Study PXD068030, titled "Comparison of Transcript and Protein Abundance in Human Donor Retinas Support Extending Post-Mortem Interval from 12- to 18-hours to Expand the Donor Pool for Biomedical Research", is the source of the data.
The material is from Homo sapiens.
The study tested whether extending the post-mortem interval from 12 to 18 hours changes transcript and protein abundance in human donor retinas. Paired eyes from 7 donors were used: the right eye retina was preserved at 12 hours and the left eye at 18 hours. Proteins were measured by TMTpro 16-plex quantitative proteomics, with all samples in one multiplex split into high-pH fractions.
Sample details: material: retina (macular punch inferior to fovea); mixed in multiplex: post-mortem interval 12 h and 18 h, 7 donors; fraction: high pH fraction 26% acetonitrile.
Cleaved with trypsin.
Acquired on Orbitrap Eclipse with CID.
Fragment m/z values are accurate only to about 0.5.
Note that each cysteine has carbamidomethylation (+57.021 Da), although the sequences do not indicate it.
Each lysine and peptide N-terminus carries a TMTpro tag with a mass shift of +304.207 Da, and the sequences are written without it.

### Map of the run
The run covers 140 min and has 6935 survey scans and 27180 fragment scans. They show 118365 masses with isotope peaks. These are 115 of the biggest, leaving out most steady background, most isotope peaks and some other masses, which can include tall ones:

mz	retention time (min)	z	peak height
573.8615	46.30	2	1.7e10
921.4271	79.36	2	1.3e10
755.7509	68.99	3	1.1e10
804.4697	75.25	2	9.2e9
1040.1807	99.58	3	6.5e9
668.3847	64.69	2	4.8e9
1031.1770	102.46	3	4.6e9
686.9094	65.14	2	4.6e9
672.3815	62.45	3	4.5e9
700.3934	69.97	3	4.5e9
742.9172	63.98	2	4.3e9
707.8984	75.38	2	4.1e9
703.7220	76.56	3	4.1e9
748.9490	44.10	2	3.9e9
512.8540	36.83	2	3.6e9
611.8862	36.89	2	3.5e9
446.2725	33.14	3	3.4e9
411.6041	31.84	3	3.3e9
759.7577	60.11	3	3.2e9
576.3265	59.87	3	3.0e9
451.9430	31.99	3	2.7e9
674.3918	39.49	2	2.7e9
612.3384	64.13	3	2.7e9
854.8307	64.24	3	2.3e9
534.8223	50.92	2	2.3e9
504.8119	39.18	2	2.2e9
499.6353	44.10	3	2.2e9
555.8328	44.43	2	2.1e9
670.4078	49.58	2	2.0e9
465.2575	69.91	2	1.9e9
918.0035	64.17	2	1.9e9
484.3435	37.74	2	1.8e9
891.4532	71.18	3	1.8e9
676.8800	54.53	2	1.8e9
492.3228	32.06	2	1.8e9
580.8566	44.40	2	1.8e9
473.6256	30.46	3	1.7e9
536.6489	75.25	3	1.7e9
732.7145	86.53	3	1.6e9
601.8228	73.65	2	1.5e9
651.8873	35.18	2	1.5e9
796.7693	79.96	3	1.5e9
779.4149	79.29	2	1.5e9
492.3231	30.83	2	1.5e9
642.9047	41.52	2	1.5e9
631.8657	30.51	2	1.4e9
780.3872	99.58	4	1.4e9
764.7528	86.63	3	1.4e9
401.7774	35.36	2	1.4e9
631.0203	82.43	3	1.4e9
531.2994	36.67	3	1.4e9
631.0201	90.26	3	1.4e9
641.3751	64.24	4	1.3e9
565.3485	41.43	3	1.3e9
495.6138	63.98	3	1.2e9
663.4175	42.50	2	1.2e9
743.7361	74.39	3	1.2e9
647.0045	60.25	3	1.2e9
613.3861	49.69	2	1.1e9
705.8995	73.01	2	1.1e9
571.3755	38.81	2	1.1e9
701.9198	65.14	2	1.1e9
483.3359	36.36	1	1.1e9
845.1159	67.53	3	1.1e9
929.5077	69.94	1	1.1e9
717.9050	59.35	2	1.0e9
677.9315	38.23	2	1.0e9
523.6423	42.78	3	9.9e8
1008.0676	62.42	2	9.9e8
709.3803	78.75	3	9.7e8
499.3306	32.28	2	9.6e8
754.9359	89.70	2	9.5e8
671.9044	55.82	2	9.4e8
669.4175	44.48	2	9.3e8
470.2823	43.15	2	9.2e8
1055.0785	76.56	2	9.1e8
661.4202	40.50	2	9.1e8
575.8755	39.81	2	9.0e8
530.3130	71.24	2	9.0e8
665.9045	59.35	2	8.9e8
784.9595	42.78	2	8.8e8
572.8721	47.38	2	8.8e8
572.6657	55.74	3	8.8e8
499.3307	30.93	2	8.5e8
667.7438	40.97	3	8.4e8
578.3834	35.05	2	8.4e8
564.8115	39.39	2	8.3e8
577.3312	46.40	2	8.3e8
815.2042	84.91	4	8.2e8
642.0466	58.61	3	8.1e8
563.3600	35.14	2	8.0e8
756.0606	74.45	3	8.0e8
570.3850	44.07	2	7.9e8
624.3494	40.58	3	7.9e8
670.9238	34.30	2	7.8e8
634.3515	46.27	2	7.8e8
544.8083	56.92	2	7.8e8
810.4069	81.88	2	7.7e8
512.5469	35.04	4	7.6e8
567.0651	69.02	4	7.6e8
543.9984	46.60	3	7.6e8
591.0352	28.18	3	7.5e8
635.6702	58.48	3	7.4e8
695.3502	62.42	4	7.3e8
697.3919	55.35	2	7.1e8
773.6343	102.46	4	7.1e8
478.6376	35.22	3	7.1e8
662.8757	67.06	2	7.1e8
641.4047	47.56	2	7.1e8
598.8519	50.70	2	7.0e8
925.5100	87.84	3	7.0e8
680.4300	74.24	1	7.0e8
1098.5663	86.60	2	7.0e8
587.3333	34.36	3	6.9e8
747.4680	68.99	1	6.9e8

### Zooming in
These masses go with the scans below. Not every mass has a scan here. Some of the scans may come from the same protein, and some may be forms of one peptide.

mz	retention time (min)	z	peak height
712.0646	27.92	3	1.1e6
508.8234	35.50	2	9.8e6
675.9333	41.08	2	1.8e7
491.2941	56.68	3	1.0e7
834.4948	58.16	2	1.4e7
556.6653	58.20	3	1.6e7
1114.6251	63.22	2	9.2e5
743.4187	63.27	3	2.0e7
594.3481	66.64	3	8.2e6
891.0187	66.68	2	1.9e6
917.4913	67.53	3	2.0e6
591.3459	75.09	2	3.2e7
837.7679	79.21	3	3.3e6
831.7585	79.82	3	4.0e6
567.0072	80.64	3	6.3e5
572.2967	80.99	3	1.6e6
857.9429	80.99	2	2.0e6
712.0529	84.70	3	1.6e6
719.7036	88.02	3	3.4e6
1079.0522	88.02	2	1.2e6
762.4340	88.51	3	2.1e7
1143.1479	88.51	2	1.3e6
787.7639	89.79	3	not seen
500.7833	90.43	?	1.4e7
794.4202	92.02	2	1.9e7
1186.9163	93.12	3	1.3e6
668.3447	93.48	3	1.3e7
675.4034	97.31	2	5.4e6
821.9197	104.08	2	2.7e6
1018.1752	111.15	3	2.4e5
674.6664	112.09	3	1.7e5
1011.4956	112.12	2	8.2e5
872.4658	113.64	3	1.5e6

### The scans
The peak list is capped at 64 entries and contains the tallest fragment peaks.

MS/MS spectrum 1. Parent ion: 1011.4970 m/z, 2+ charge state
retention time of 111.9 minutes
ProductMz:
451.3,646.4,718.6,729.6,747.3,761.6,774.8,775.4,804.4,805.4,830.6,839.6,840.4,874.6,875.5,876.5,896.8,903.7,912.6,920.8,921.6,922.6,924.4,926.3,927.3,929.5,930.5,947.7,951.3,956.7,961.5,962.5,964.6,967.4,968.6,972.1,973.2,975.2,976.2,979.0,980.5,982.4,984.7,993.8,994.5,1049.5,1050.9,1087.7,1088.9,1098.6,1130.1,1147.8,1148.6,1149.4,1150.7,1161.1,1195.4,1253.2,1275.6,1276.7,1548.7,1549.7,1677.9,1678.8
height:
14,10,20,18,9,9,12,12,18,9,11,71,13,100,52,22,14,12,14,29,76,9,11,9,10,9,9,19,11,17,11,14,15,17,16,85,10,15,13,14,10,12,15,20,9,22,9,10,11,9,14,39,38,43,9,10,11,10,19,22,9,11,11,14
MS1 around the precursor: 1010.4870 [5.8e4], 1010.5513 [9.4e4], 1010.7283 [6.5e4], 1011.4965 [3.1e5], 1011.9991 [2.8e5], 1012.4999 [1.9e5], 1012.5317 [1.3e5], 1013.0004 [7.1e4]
Ion assignments: 874.6 (b5); 1147.8 (b7); 1148.6 (y8); 1678.8 (b11 13C); 961.5 (b6); 1677.9 (b11); 646.4 (b3); 747.3 (y5); 761.6 (b4)
Assignment: LDIDISWQCLEYY, 99%
From: 4-trimethylaminobutyraldehyde dehydrogenase (ALDH9A1, P49189)

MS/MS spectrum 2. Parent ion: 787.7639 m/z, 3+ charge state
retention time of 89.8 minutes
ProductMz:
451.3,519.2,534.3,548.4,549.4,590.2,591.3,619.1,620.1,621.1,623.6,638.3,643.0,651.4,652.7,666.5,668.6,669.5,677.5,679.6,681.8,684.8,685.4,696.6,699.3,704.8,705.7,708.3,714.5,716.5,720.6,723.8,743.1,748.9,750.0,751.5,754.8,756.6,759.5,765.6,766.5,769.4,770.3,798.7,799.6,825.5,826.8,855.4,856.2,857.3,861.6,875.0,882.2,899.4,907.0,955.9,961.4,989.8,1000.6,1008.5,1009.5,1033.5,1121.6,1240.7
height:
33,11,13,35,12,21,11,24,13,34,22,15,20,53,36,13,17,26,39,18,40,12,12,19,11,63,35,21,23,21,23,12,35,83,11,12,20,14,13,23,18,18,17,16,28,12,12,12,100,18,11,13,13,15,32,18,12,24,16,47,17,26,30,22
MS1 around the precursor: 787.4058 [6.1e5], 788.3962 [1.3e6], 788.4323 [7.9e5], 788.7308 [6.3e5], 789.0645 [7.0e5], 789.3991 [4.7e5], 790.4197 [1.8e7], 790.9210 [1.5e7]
Ion assignments: 856.2 (b12++); 748.9 (b17+++); 651.4 (y6); 1008.5 (b6); 677.5 (y12++); 743.1 (b10++); 621.1 (y11++); 1121.6 (b7); 799.6 (b11++); 989.8 (b15++); 1240.7 (y11); 1009.5 (b6 13C); 638.3 (a3); 666.5 (b3); 961.4 (b14++); 519.2 (b2)
Assignment: DVFQVDIPEHLIPLGHEV, 98%
From: Protein EOLA1 (EOLA1, Q8TE69) (or a close relative)

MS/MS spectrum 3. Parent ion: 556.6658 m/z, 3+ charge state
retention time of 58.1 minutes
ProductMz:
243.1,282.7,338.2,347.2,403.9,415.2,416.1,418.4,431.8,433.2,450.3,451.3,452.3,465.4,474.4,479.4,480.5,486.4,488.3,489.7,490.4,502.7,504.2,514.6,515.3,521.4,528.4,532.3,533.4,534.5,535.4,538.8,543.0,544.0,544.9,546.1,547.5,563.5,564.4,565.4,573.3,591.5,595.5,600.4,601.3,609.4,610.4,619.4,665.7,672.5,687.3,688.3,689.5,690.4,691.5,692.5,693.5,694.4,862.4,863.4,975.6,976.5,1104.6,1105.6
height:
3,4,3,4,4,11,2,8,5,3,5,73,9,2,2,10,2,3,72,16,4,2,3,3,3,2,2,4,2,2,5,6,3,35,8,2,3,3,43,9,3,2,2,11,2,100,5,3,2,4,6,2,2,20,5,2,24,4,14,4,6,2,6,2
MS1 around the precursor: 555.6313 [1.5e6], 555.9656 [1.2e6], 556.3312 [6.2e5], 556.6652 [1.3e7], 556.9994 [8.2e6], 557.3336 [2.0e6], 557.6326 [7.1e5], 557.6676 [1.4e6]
Ion assignments: 609.4 (b9++); 451.3 (y1); 488.3 (b7++); 564.4 (y2); 544.0 (b8-H2O++); 693.5 (y3); 690.4 (b4); 489.7 (y6++); 862.4 (b6); 600.4 (b9-H2O++); 479.4 (b7-H2O++); 565.4 (y2 13C); 452.3 (y1 13C); 418.4 (b1); 1104.6 (b8); 975.6 (b7); 691.5 (b4 13C); 347.2 (y3++); 532.3 (b2); 672.5 (b4-H2O); 694.4 (y3 13C); 282.7 (y2++); 515.3 (b2-NH3); 619.4 (b3); 976.5 (b7 13C); 1105.6 (b8 13C); 533.4 (b2 13C)
Assignment: INSAN(deam)GLEIK, 95%
From: Limbic system-associated membrane protein (LSAMP, Q13449)

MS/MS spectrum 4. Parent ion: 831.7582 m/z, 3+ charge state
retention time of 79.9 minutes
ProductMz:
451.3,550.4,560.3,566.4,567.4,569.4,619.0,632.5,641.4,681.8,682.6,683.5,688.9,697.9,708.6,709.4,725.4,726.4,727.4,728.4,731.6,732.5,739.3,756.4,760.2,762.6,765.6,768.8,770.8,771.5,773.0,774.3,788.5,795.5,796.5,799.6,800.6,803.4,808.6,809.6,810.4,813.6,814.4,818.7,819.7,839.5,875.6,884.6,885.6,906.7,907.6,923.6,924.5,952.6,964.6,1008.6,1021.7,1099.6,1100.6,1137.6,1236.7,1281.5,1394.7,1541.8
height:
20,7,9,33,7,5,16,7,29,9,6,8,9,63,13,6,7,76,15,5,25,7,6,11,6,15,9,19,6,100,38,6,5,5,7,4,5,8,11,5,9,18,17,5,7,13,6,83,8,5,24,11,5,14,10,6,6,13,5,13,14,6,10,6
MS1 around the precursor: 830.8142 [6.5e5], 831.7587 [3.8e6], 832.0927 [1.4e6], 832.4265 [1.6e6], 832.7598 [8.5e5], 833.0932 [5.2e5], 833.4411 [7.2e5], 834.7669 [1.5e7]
Ion assignments: 771.5 (b12++); 884.6 (b14++); 726.4 (y3); 697.9 (b11++); 566.4 (y2); 641.4 (b10++); 451.3 (y1); 727.4 (y3 13C); 762.6 (b12-H2O++); 952.6 (y5); 1099.6 (y6); 839.5 (y4); 923.6 (b6); 1394.7 (b11); 964.6 (b15++); 688.9 (b11-H2O++); 810.4 (b5); 550.4 (y6++); 567.4 (y2 13C); 1541.8 (b12); 1281.5 (b10); 875.6 (b14-H2O++); 1100.6 (y6 13C); 924.5 (b6 13C)
Assignment: NSGSCLGGDEIFLLCDK, 99%
From: Transcription factor p65 (RELA, Q04206)

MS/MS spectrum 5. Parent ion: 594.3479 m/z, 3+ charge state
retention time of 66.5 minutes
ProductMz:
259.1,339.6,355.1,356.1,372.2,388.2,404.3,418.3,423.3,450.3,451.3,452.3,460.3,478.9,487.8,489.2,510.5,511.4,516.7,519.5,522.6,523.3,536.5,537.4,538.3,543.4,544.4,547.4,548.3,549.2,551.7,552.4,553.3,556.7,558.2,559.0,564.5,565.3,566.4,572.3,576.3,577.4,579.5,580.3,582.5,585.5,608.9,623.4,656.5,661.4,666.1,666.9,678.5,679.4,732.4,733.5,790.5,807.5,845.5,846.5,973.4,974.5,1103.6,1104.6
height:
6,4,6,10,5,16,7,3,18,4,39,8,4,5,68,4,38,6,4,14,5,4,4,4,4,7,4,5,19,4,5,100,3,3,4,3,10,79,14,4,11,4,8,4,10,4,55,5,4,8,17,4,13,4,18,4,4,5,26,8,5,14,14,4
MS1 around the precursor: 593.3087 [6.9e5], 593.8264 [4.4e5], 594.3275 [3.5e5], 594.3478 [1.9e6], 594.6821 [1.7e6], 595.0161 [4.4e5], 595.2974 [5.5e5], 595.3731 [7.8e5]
Ion assignments: 552.4 (b7++); 565.3 (y2); 487.8 (b6++); 608.9 (b8++); 451.3 (y1); 845.5 (b5); 548.3 (y2-NH3); 732.4 (b4); 423.3 (b5++); 666.1 (b9++); 566.4 (y2 13C); 1103.6 (b7); 974.5 (b6); 678.5 (y3); 576.3 (a3); 452.3 (y1 13C); 846.5 (b5 13C); 661.4 (y3-NH3); 404.3 (y4++); 547.4 (y2-H2O); 807.5 (y4); 1104.6 (b7 13C); 549.2 (y2-NH3 13C); 790.5 (y4-NH3); 733.5 (b4 13C); 679.4 (y3 13C); 418.3 (b1)
Assignment: IADQLEELNK, 99%
From: BAG family molecular chaperone regulator 1 (BAG1, Q99933)

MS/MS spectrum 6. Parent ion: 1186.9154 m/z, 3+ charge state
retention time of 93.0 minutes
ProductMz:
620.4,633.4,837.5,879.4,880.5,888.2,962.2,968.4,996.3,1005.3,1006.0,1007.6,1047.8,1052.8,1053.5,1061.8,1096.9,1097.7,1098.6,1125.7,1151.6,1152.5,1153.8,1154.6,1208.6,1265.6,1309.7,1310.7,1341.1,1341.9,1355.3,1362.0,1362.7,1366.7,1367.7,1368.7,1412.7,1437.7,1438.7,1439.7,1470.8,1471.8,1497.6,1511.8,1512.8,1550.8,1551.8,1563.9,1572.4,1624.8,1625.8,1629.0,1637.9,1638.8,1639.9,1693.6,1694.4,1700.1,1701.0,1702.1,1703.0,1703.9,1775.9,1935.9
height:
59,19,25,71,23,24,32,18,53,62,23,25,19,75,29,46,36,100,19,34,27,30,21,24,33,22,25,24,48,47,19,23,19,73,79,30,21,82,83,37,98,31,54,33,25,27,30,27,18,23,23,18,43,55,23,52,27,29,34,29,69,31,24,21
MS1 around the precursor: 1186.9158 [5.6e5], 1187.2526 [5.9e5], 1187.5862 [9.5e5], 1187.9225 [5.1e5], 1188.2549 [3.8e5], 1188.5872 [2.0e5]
Ion assignments: 1438.7 (y15 13C); 1437.7 (y15); 1366.7 (y14); 879.4 (b6); 1005.3 (b16++); 620.4 (b3); 1341.1 (y26++); 1061.8 (b17++); 1637.9 (y17); 1096.9 (b18++); 1125.7 (b19++); 1511.8 (b12); 1208.6 (b9); 1551.8 (y16 13C); 1151.6 (y11); 1550.8 (y16); 1512.8 (b12 13C); 1007.6 (y9); 837.5 (y7); 1309.7 (y13); 888.2 (y18++); 1310.7 (y13 13C); 1625.8 (b13 13C); 1624.8 (b13); 880.5 (b6 13C); 1362.0 (b25++); 1265.6 (b10); 1412.7 (b11); 633.4 (b10++); 968.4 (y19++)
Assignment: EADGSDSLEGFVLCHSIAGGTGSGLGSYLLER, 99%
From: Tubulin gamma-2 chain (TUBG2, Q9NRH3) (or a close relative)

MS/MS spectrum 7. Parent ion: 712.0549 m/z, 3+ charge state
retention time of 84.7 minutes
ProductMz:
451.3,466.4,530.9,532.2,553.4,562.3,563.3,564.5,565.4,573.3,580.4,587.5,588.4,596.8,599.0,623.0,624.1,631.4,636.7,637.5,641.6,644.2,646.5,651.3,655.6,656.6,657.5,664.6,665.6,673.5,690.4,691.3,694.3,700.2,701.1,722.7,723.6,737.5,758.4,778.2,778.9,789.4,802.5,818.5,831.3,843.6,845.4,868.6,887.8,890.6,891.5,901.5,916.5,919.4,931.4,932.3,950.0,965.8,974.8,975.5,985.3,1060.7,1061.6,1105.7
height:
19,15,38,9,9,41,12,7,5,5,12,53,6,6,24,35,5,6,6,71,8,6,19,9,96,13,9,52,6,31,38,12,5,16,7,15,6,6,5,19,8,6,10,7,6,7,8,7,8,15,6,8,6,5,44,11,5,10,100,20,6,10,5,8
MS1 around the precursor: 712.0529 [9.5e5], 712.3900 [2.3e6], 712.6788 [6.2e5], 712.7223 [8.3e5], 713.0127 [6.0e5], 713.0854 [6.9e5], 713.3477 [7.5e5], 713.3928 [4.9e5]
Ion assignments: 587.5 (b8++); 664.6 (b10-H2O++); 931.4 (b6); 562.3 (y5); 690.4 (y6); 623.0 (b9++); 673.5 (b10++); 778.2 (b12-H2O++); 890.6 (y8); 691.3 (y6 13C); 563.3 (y5 13C); 932.3 (b6 13C); 1060.7 (b7); 532.2 (b2); 818.5 (b5); 789.4 (y7); 891.5 (y8 13C); 1061.6 (b7 13C)
Assignment: LNATNIELATVQPGQNF, 90%
From: Proteasome subunit alpha type-5 (PSMA5, P28066)

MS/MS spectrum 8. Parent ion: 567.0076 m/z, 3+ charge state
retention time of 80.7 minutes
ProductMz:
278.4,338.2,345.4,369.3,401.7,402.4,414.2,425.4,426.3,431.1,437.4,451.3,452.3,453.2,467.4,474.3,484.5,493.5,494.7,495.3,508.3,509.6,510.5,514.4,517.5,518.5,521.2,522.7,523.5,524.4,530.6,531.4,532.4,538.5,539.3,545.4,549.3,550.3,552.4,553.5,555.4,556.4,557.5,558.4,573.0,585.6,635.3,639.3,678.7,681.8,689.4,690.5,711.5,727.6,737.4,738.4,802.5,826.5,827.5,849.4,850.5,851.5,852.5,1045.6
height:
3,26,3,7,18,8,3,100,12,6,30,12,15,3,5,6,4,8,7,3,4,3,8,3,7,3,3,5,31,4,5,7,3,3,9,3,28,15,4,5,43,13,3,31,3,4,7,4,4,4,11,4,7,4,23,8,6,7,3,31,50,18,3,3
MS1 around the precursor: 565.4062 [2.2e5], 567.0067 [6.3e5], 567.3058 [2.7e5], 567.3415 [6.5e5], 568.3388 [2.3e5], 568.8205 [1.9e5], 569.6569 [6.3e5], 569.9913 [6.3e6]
Ion assignments: 555.4 (y5); 523.5 (b8++); 437.4 (b6++); 401.7 (b5++); 556.4 (y5 13C); 689.4 (b4); 826.5 (y8); 711.5 (y7); 802.5 (b5); 690.5 (b4 13C); 827.5 (y8 13C); 1045.6 (b8)
Assignment: LEAALADGVPVALR, 90%
From: AP-5 complex subunit beta-1 (AP5B1, Q2VPB7)

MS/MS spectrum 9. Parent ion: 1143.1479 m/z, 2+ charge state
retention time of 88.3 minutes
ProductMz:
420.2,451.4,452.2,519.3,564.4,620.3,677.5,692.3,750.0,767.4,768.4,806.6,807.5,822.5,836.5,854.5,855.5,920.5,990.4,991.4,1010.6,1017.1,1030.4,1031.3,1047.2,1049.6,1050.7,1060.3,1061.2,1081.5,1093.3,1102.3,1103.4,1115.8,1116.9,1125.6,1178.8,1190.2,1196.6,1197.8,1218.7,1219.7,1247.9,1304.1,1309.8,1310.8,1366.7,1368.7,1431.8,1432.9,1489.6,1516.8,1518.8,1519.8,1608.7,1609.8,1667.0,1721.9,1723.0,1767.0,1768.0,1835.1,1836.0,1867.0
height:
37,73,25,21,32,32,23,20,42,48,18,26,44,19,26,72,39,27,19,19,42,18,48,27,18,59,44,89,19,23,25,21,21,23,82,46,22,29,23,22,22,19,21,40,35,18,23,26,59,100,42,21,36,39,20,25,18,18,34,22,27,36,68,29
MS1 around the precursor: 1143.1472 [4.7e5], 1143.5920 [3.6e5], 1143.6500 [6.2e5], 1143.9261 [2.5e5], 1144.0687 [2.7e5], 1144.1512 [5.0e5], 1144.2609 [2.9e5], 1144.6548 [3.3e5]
Ion assignments: 451.4 (y1); 854.5 (b5); 1431.8 (y10); 1049.6 (y6); 767.4 (b4); 1050.7 (y6 13C); 1519.8 (y11 13C); 855.5 (b5 13C); 420.2 (b1); 1518.8 (y11); 1835.1 (b14); 620.3 (b3); 564.4 (y2); 920.5 (y5); 1768.0 (y13 13C); 806.6 (y4); 836.5 (b5-H2O); 452.2 (y1 13C); 677.5 (y3); 1767.0 (y13); 1218.7 (b9-H2O); 519.3 (b2); 1608.7 (b12); 1219.7 (b9-H2O 13C); 1721.9 (b13); 768.4 (b4 13C)
Assignment: DVTFSPATIENELIK, 99%
From: Mesencephalic astrocyte-derived neurotrophic factor (MANF, P55145)

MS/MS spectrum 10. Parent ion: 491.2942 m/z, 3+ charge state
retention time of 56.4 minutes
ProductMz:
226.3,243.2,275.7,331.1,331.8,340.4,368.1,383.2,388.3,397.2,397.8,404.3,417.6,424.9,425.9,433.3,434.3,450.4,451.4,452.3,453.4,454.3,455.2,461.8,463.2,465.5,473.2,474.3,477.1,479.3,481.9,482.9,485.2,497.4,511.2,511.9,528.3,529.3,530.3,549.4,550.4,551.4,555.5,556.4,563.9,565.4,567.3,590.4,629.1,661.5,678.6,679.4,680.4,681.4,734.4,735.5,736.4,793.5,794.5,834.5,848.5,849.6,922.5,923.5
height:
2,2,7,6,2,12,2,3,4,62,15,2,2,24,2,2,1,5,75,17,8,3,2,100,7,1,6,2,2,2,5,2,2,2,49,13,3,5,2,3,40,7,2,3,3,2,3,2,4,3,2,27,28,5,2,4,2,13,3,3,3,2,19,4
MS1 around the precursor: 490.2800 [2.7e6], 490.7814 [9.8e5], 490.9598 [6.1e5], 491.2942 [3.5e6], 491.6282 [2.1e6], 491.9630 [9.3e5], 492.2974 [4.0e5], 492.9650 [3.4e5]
Ion assignments: 461.8 (b5++); 451.4 (y1); 397.2 (b4++ or y4++); 511.2 (b6++); 550.4 (y2); 680.4 (b3); 679.4 (y3); 922.5 (b5); 452.3 (y1 13C); 793.5 (b4); 340.4 (y3++); 551.4 (y2 13C); 681.4 (b3 13C); 923.5 (b5 13C); 661.5 (y3-H2O); 567.3 (b2); 794.5 (b4 13C); 433.3 (y1-H2O)
Assignment: DM(ox)LLEVK, 40% or M(ox)ILDEVK, 40%
From: Hexokinase-1 (HK1, P19367), if the peptide is right

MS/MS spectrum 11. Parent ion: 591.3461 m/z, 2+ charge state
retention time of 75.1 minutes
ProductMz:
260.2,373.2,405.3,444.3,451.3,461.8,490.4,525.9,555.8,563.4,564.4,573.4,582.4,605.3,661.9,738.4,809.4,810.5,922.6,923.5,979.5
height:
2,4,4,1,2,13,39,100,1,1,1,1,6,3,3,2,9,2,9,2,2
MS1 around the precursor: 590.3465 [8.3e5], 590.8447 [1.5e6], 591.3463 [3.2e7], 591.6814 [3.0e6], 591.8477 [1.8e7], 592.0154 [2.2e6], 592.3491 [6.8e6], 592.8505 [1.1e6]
Ion assignments: 922.6 (b6); 809.4 (b5); 582.4 (p-H2O++); 373.2 (y4); 260.2 (y3); 738.4 (b4); 810.5 (b5 13C); 923.5 (b6 13C); 979.5 (b7)
Assignment: FQSAAIGAL, 90%
From: Histone H3.3 (H3-3A, P84243) (or a close relative)

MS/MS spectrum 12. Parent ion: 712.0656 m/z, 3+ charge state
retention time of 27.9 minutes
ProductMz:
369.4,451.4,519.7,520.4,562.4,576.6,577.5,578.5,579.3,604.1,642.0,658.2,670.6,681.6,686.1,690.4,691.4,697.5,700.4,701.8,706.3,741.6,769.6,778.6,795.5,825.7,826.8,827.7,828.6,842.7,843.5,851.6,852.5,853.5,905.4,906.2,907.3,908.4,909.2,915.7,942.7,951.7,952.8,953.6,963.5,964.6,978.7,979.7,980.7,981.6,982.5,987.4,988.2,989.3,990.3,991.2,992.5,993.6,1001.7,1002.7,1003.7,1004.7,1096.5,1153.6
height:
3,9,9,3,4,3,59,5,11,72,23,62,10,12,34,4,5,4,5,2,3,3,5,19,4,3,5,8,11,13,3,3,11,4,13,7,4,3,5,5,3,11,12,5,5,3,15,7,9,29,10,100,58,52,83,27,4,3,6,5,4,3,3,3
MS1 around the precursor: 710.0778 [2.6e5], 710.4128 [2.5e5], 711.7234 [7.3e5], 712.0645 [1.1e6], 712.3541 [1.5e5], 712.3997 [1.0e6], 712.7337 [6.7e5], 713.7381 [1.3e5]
Ion assignments: 577.5 (b5++); 981.6 (y6); 642.0 (b6++); 778.6 (b9++); 842.7 (b10++); 579.3 (y2); 852.5 (y5); 670.6 (b7++); 982.5 (y6 13C); 451.4 (y1); 853.5 (y5 13C); 562.4 (y2-NH3); 795.5 (y4); 1096.5 (y7); 1153.6 (b5)
Assignment: KATEDEGSEQK, 99%
From: Antithrombin-III (SERPINC1, P01008)

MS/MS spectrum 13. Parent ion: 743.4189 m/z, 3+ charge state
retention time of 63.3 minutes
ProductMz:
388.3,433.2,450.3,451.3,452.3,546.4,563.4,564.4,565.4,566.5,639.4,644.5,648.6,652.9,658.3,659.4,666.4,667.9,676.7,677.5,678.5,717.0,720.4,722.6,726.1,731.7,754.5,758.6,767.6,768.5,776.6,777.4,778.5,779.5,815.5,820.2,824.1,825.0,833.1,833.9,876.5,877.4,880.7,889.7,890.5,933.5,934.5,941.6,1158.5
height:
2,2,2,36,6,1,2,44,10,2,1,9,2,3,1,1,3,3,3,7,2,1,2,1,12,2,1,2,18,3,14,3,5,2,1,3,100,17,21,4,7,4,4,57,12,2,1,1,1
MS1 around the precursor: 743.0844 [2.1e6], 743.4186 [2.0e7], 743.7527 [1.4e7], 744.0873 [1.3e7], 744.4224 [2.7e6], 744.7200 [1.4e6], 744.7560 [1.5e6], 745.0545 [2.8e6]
Ion assignments: 824.1 (b13-H2O++); 889.7 (b14++); 564.4 (y2); 451.3 (y1); 833.1 (b13++); 767.6 (b12-H2O++); 776.6 (b12++); 726.1 (b11++); 565.4 (y2 13C); 644.5 (b10++); 876.5 (b6); 677.5 (y3); 452.3 (y1 13C); 778.5 (y4); 880.7 (b14-H2O++); 877.4 (b6 13C); 667.9 (y9-H2O++); 777.4 (b5); 933.5 (b7); 720.4 (b4); 678.5 (y3 13C); 648.6 (y8++); 433.2 (b1); 779.5 (y4 13C); 934.5 (b7 13C)
Assignment: QTGEGVGPQEYTLLK, 99%
From: Leucine--tRNA ligase, cytoplasmic (LARS1, Q9P2J5)

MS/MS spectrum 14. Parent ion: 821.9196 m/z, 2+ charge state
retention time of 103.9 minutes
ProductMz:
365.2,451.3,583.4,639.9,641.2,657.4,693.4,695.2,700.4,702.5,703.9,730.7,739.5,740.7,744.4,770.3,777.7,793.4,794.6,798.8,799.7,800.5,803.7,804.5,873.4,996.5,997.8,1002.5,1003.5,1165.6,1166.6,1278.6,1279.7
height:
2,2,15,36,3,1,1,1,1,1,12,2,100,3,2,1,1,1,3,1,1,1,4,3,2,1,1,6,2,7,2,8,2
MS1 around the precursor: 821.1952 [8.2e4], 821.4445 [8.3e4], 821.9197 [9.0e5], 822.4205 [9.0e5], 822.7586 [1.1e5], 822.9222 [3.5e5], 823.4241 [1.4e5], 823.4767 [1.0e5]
Ion assignments: 583.4 (b6++); 703.9 (b8++); 1278.6 (b7); 1165.6 (b6); 1002.5 (b5); 641.2 (y5); 1279.7 (b7 13C); 1166.6 (b6 13C); 1003.5 (b5 13C); 873.4 (b4); 744.4 (b3); 365.2 (y3)
Assignment: YLYEEYLQAF, 90%
From: ATP-binding cassette sub-family D member 3 (ABCD3, P28288)

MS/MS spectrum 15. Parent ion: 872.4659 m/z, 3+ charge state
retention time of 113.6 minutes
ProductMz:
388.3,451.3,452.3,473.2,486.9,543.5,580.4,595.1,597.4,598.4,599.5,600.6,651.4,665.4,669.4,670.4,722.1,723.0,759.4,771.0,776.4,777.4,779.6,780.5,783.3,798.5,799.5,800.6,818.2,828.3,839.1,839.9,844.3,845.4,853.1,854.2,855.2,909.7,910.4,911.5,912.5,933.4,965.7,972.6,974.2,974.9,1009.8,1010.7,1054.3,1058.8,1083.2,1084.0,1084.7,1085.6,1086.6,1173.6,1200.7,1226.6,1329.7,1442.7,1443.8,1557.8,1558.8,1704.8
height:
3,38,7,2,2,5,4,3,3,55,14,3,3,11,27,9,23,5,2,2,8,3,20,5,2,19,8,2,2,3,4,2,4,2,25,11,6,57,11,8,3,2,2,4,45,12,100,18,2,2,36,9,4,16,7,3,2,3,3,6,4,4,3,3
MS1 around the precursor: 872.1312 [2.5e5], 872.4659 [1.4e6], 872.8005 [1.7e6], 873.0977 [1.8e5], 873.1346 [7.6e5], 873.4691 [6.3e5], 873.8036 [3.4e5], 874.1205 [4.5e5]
Ion assignments: 1009.8 (b15++); 909.7 (b13++); 598.4 (y2); 974.2 (b14++); 451.3 (y1); 1083.2 (b16++); 669.4 (y3); 853.1 (b12++); 722.1 (b10++); 779.6 (b11++); 798.5 (y4); 1085.6 (b7); 599.5 (y2 13C); 665.4 (b9++); 670.4 (y3 13C); 799.5 (y4 13C); 776.4 (b4); 1086.6 (b7 13C); 452.3 (y1 13C); 1442.7 (b10); 972.6 (b6); 580.4 (y2-H2O); 1557.8 (b11); 1443.8 (b10 13C); 1329.7 (b9); 1173.6 (y7); 1704.8 (b12); 651.4 (y3-H2O); 777.4 (b4 13C); 1558.8 (b11 13C); 759.4 (b4-NH3); 1200.7 (b8)
Assignment: NQDNPVIDEIDFLEAFK, 99%
From: ATPase family gene 2 protein homolog B (AFG2B, Q9BVQ7)

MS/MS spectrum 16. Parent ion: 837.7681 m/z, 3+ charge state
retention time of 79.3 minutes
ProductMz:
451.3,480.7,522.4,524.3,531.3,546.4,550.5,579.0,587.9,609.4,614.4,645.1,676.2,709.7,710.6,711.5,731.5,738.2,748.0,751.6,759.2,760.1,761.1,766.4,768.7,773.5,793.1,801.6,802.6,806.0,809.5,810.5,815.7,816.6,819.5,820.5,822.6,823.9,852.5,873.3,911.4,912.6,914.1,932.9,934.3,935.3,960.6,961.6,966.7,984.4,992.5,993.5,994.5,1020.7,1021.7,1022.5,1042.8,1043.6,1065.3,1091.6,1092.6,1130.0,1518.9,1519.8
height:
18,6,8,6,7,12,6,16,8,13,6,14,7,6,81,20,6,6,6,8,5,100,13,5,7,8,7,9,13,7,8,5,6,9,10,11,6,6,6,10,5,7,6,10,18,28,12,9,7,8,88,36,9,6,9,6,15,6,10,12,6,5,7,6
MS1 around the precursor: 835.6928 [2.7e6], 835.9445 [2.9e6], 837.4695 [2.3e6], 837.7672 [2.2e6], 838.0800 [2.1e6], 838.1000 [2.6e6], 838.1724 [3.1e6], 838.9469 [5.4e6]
Ion assignments: 760.1 (b12++); 992.5 (y9); 710.6 (b11++ or y6); 993.5 (y9 13C); 645.1 (b10++); 960.6 (b7); 1091.6 (y10); 546.4 (y10++); 820.5 (y7-H2O); 816.6 (y15-H2O++); 961.6 (b7 13C); 587.9 (b9++); 1518.9 (b12); 1092.6 (y10 13C); 1519.8 (b12 13C); 524.3 (y4)
Assignment: GAEDALVTLNMVPGQSVYGER picked at isotope +1, 90%
From: RNA 2'-O-methyltransferase FBLL1 (FBLL1, A6NHQ2)

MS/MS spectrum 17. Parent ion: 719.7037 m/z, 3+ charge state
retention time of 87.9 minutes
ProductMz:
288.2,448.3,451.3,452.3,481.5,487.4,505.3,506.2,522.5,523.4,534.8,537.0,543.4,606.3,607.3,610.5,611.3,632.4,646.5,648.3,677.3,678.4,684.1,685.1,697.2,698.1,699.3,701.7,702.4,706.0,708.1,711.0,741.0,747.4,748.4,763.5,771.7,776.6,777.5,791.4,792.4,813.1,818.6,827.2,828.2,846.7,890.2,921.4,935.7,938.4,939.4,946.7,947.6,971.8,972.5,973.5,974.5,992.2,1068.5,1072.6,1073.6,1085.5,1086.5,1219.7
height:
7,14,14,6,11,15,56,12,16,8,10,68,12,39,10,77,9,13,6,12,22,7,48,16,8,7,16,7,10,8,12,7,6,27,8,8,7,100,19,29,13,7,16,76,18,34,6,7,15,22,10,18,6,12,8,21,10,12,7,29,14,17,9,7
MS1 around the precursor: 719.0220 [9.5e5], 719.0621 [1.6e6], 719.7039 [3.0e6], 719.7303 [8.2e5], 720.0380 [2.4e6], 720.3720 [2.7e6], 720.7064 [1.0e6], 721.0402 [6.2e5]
Ion assignments: 776.6 (b11++); 610.5 (b8++); 827.2 (b12++); 537.0 (b7++); 505.3 (y4); 684.1 (b9++); 606.3 (y5); 846.7 (b13-H2O++); 791.4 (y7); 1072.6 (b7); 747.4 (b4); 677.3 (y6); 938.4 (y8); 973.5 (b6); 1085.5 (y9); 935.7 (b14++); 1073.6 (b7 13C); 448.3 (y3); 792.4 (y7 13C); 632.4 (b3); 992.2 (b15++); 648.3 (y11-H2O++); 506.2 (y4 13C); 543.4 (y9++); 974.5 (b6 13C); 607.3 (y5 13C); 939.4 (y8 13C); 1086.5 (y9 13C); 748.4 (b4 13C); 706.0 (y12++); 763.5 (y13++); 921.4 (y8-NH3); 813.1 (y14++); 288.2 (y2); 678.4 (y6 13C); 1219.7 (b8); 1068.5 (y9-NH3); 741.0 (b10++)
Assignment: EVVDPEVFFNATGCLR, 99%
From: Plakophilin-1 (PKP1, Q13835)

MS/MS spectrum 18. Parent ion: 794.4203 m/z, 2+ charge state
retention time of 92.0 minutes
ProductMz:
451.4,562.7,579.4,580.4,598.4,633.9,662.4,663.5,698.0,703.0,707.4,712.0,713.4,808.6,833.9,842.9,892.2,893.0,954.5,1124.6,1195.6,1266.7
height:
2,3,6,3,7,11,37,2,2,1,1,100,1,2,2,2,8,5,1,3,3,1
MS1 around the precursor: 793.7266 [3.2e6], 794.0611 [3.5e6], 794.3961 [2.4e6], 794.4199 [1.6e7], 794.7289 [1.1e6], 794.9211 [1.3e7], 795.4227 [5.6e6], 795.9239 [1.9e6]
Ion assignments: 633.9 (b10++); 1124.6 (b8); 1195.6 (b9); 954.5 (b6); 1266.7 (b10)
Assignment: ANDTTFGLAAGVF, 90%
From: 4-trimethylaminobutyraldehyde dehydrogenase (ALDH9A1, P49189)

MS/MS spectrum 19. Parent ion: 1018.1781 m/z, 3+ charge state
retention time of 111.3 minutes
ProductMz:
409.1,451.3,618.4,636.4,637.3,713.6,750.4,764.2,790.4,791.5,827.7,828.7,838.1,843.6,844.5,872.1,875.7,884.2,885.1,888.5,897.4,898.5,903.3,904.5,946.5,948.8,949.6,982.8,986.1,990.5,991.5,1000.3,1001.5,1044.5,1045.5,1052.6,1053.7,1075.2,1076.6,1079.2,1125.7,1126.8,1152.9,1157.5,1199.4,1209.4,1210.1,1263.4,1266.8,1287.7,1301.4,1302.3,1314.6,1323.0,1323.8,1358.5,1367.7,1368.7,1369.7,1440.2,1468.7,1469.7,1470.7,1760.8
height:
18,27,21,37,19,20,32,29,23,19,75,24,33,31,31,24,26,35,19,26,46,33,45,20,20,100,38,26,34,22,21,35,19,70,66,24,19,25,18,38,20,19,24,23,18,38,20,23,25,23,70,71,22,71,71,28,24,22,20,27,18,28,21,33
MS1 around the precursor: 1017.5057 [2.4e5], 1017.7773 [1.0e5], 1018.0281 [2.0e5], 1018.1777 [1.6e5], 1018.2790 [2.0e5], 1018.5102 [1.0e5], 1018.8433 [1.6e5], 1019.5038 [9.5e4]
Ion assignments: 948.8 (b14++); 827.7 (b12++); 1323.0 (b20++); 1044.5 (y8); 897.4 (y7); 1209.4 (b18++); 636.4 (y5); 884.2 (b13++); 898.5 (y7 13C); 750.4 (y6); 1358.5 (b21++); 1440.2 (b22++); 1052.6 (b7); 790.4 (b5); 1157.5 (y9); 618.4 (b3 or y5-H2O); 637.3 (y5 13C); 1053.7 (b7 13C); 409.1 (y3)
Assignment: TVITADFDNDQELEIFFNNIAYR, 99%
From: Cartilage acidic protein 1 (CRTAC1, Q9NQ79)

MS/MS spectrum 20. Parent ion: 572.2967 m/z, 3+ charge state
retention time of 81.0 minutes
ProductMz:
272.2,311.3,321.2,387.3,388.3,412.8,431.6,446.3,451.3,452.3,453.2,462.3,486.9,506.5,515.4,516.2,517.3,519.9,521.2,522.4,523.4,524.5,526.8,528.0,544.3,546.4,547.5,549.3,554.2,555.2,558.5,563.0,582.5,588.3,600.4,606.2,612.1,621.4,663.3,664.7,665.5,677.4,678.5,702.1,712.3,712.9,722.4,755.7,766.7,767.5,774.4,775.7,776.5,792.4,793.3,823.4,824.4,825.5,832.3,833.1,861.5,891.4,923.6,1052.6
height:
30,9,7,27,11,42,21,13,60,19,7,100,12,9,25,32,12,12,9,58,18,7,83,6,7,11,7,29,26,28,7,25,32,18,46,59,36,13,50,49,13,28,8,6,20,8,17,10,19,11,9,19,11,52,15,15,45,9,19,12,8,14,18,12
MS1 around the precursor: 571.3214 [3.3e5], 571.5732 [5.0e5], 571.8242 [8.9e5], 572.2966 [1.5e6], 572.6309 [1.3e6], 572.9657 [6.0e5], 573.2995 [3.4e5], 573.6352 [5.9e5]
Ion assignments: 462.3 (b6++); 526.8 (b7++); 792.4 (y6); 663.3 (y5); 664.7 (b9++); 600.4 (b8++); 824.4 (b5); 516.2 (y4); 272.2 (y2); 677.4 (b4); 555.2 (y9++); 387.3 (y3); 588.3 (b3-H2O); 923.6 (b6); 722.4 (b10++); 793.3 (y6 13C); 891.4 (y7); 446.3 (y7++); 1052.6 (b7); 519.9 (y8++); 517.3 (y4 13C); 825.5 (b5 13C); 774.4 (y6-H2O); 678.5 (b4 13C)
Assignment: PGFAFVEFEDPR, 99%
From: Serine/arginine-rich splicing factor 3 (SRSF3, P84103) (or a close relative)

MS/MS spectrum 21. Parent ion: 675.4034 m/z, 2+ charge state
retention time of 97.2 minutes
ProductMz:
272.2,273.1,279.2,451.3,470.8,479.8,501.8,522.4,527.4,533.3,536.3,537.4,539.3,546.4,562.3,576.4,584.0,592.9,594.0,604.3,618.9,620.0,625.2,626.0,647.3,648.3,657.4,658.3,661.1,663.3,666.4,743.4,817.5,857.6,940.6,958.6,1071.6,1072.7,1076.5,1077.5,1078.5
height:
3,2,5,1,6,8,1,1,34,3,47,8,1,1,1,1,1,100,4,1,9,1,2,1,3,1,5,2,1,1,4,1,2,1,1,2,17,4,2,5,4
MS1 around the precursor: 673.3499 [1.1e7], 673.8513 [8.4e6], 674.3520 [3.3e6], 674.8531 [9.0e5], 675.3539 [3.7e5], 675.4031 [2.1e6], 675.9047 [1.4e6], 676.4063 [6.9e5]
Ion assignments: 1071.6 (b7); 279.2 (y2); 666.4 (p-H2O++); 1072.7 (b7 13C); 533.3 (b2); 817.5 (y7); 958.6 (b6); 743.4 (b4)
Assignment: EVPLNTIIF, 90%
From: Antithrombin-III (SERPINC1, P01008)

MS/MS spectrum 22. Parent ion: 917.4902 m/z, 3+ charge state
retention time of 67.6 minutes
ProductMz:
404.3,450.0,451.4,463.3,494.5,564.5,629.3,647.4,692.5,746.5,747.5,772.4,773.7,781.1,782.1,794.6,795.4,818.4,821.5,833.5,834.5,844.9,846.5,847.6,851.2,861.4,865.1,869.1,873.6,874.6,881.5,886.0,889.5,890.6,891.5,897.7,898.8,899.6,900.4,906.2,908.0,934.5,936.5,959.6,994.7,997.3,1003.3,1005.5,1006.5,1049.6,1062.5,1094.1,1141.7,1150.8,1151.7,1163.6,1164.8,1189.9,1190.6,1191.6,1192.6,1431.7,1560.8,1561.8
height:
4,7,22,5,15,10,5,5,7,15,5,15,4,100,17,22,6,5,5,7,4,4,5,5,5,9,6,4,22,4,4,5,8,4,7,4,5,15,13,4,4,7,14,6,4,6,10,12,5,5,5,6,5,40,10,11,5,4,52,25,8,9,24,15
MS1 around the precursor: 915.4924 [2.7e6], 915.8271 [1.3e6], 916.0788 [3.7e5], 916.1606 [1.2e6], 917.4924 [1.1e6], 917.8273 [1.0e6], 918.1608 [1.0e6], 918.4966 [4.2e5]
Ion assignments: 781.1 (y10++); 1190.6 (b10); 1150.8 (b19++); 1191.6 (b10 13C); 1560.8 (y10); 873.6 (y12++); 451.4 (y1); 794.6 (b13++); 1561.8 (y10 13C); 772.4 (y10-NH3++ or y10-H2O++); 746.5 (b5); 936.5 (y5); 1005.5 (b8); 1163.6 (y7); 564.5 (y2); 1003.3 (y15++); 934.5 (b7); 692.5 (y3); 833.5 (b6); 959.6 (y14++); 1094.1 (b18++); 821.5 (y4); 1164.8 (y7 13C); 629.3 (b4-H2O); 1141.7 (b19-H2O++); 647.4 (b4); 1006.5 (b8 13C); 463.3 (b2); 1062.5 (b9); 747.5 (b5 13C); 1049.6 (y6); 844.9 (y11++); 834.5 (b6 13C); 908.0 (b15++)
Assignment: ASPSVSTAGQPNWNLDEQLK, 99%
From: AT-rich interactive domain-containing protein 3B (ARID3B, Q8IVW6)

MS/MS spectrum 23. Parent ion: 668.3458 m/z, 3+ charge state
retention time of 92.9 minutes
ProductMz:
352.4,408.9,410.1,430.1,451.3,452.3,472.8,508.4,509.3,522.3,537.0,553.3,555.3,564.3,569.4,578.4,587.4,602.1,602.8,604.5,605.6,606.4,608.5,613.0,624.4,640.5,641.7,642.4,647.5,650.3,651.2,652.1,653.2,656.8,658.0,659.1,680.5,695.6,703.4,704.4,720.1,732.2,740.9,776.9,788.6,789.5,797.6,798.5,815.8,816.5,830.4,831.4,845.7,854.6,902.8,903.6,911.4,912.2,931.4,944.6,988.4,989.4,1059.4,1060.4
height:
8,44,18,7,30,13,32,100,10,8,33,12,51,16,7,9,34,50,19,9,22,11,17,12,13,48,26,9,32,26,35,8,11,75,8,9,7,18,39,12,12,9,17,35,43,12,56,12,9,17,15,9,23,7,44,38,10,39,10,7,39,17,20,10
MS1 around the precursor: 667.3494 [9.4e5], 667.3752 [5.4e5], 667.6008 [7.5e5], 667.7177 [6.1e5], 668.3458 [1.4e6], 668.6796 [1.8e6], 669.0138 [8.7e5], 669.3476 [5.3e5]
Ion assignments: 508.4 (b7++); 797.6 (b12++); 988.4 (y8); 703.4 (b4); 587.4 (b9++); 537.0 (b8++); 845.7 (b13-H2O++); 1059.4 (y9); 410.1 (y3); 989.4 (y8 13C); 740.9 (b11++); 816.5 (b5); 830.4 (y6); 704.4 (b4 13C); 653.2 (y5-NH3); 1060.4 (y9 13C); 931.4 (y7); 911.4 (b14++); 831.4 (y6 13C); 578.4 (b9-H2O++); 854.6 (b13++); 944.6 (b6)
Assignment: VVAELQAGTCFINNY, 90%
From: 4-trimethylaminobutyraldehyde dehydrogenase (ALDH9A1, P49189)

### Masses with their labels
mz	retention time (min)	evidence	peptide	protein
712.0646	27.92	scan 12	KATEDEGSEQK	SERPINC1
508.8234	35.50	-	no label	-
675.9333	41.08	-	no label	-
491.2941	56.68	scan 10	DM(ox)LLEVK (only a guess)	HK1, if the peptide is right
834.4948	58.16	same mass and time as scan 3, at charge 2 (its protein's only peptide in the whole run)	INSAN(deam)GLEIK	LSAMP (rests on one peptide)
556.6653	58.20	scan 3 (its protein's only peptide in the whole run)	INSAN(deam)GLEIK	LSAMP (rests on one peptide)
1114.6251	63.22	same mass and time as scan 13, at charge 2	QTGEGVGPQEYTLLK	LARS1
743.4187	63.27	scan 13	QTGEGVGPQEYTLLK	LARS1
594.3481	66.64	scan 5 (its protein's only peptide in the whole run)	IADQLEELNK	BAG1 (rests on one peptide)
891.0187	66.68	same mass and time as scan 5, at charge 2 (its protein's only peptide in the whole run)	IADQLEELNK	BAG1 (rests on one peptide)
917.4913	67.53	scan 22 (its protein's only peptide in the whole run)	ASPSVSTAGQPNWNLDEQLK	ARID3B (rests on one peptide)
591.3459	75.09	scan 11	FQSAAIGAL	H3-3A (or a close relative)
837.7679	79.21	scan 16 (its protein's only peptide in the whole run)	GAEDALVTLNMVPGQSVYGER picked at isotope +1	FBLL1 (rests on one peptide)
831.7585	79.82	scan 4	NSGSCLGGDEIFLLCDK	RELA
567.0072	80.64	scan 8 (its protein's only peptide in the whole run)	LEAALADGVPVALR	AP5B1 (rests on one peptide)
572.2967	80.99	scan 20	PGFAFVEFEDPR	SRSF3 (or a close relative)
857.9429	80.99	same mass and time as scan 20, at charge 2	PGFAFVEFEDPR	SRSF3 (or a close relative)
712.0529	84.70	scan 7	LNATNIELATVQPGQNF	PSMA5
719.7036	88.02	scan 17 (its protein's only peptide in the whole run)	EVVDPEVFFNATGCLR	PKP1 (rests on one peptide)
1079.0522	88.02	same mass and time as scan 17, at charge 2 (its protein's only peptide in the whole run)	EVVDPEVFFNATGCLR	PKP1 (rests on one peptide)
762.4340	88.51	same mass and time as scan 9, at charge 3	DVTFSPATIENELIK	MANF
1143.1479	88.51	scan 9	DVTFSPATIENELIK	MANF
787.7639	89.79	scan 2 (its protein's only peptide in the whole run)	DVFQVDIPEHLIPLGHEV	EOLA1 (or a close relative) (rests on one peptide)
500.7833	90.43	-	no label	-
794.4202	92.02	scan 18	ANDTTFGLAAGVF	ALDH9A1
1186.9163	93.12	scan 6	EADGSDSLEGFVLCHSIAGGTGSGLGSYLLER	TUBG2 (or a close relative)
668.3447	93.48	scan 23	VVAELQAGTCFINNY	ALDH9A1
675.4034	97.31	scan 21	EVPLNTIIF	SERPINC1
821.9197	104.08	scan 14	YLYEEYLQAF	ABCD3
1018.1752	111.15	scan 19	TVITADFDNDQELEIFFNNIAYR	CRTAC1
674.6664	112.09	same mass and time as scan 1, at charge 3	LDIDISWQCLEYY	ALDH9A1
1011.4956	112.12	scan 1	LDIDISWQCLEYY	ALDH9A1
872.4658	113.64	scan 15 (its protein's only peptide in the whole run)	NQDNPVIDEIDFLEAFK	AFG2B (rests on one peptide)

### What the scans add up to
- Scans 1, 18 and 23: 3 peptides of 4-trimethylaminobutyraldehyde dehydrogenase (ALDH9A1, P49189). These scans cover residues 108-120, 412-424 and 434-448 of its 494 residues.
- Scans 12 and 21: 2 peptides of Antithrombin-III (SERPINC1, P01008). These scans cover residues 61-71 and 446-454 of its 464 residues.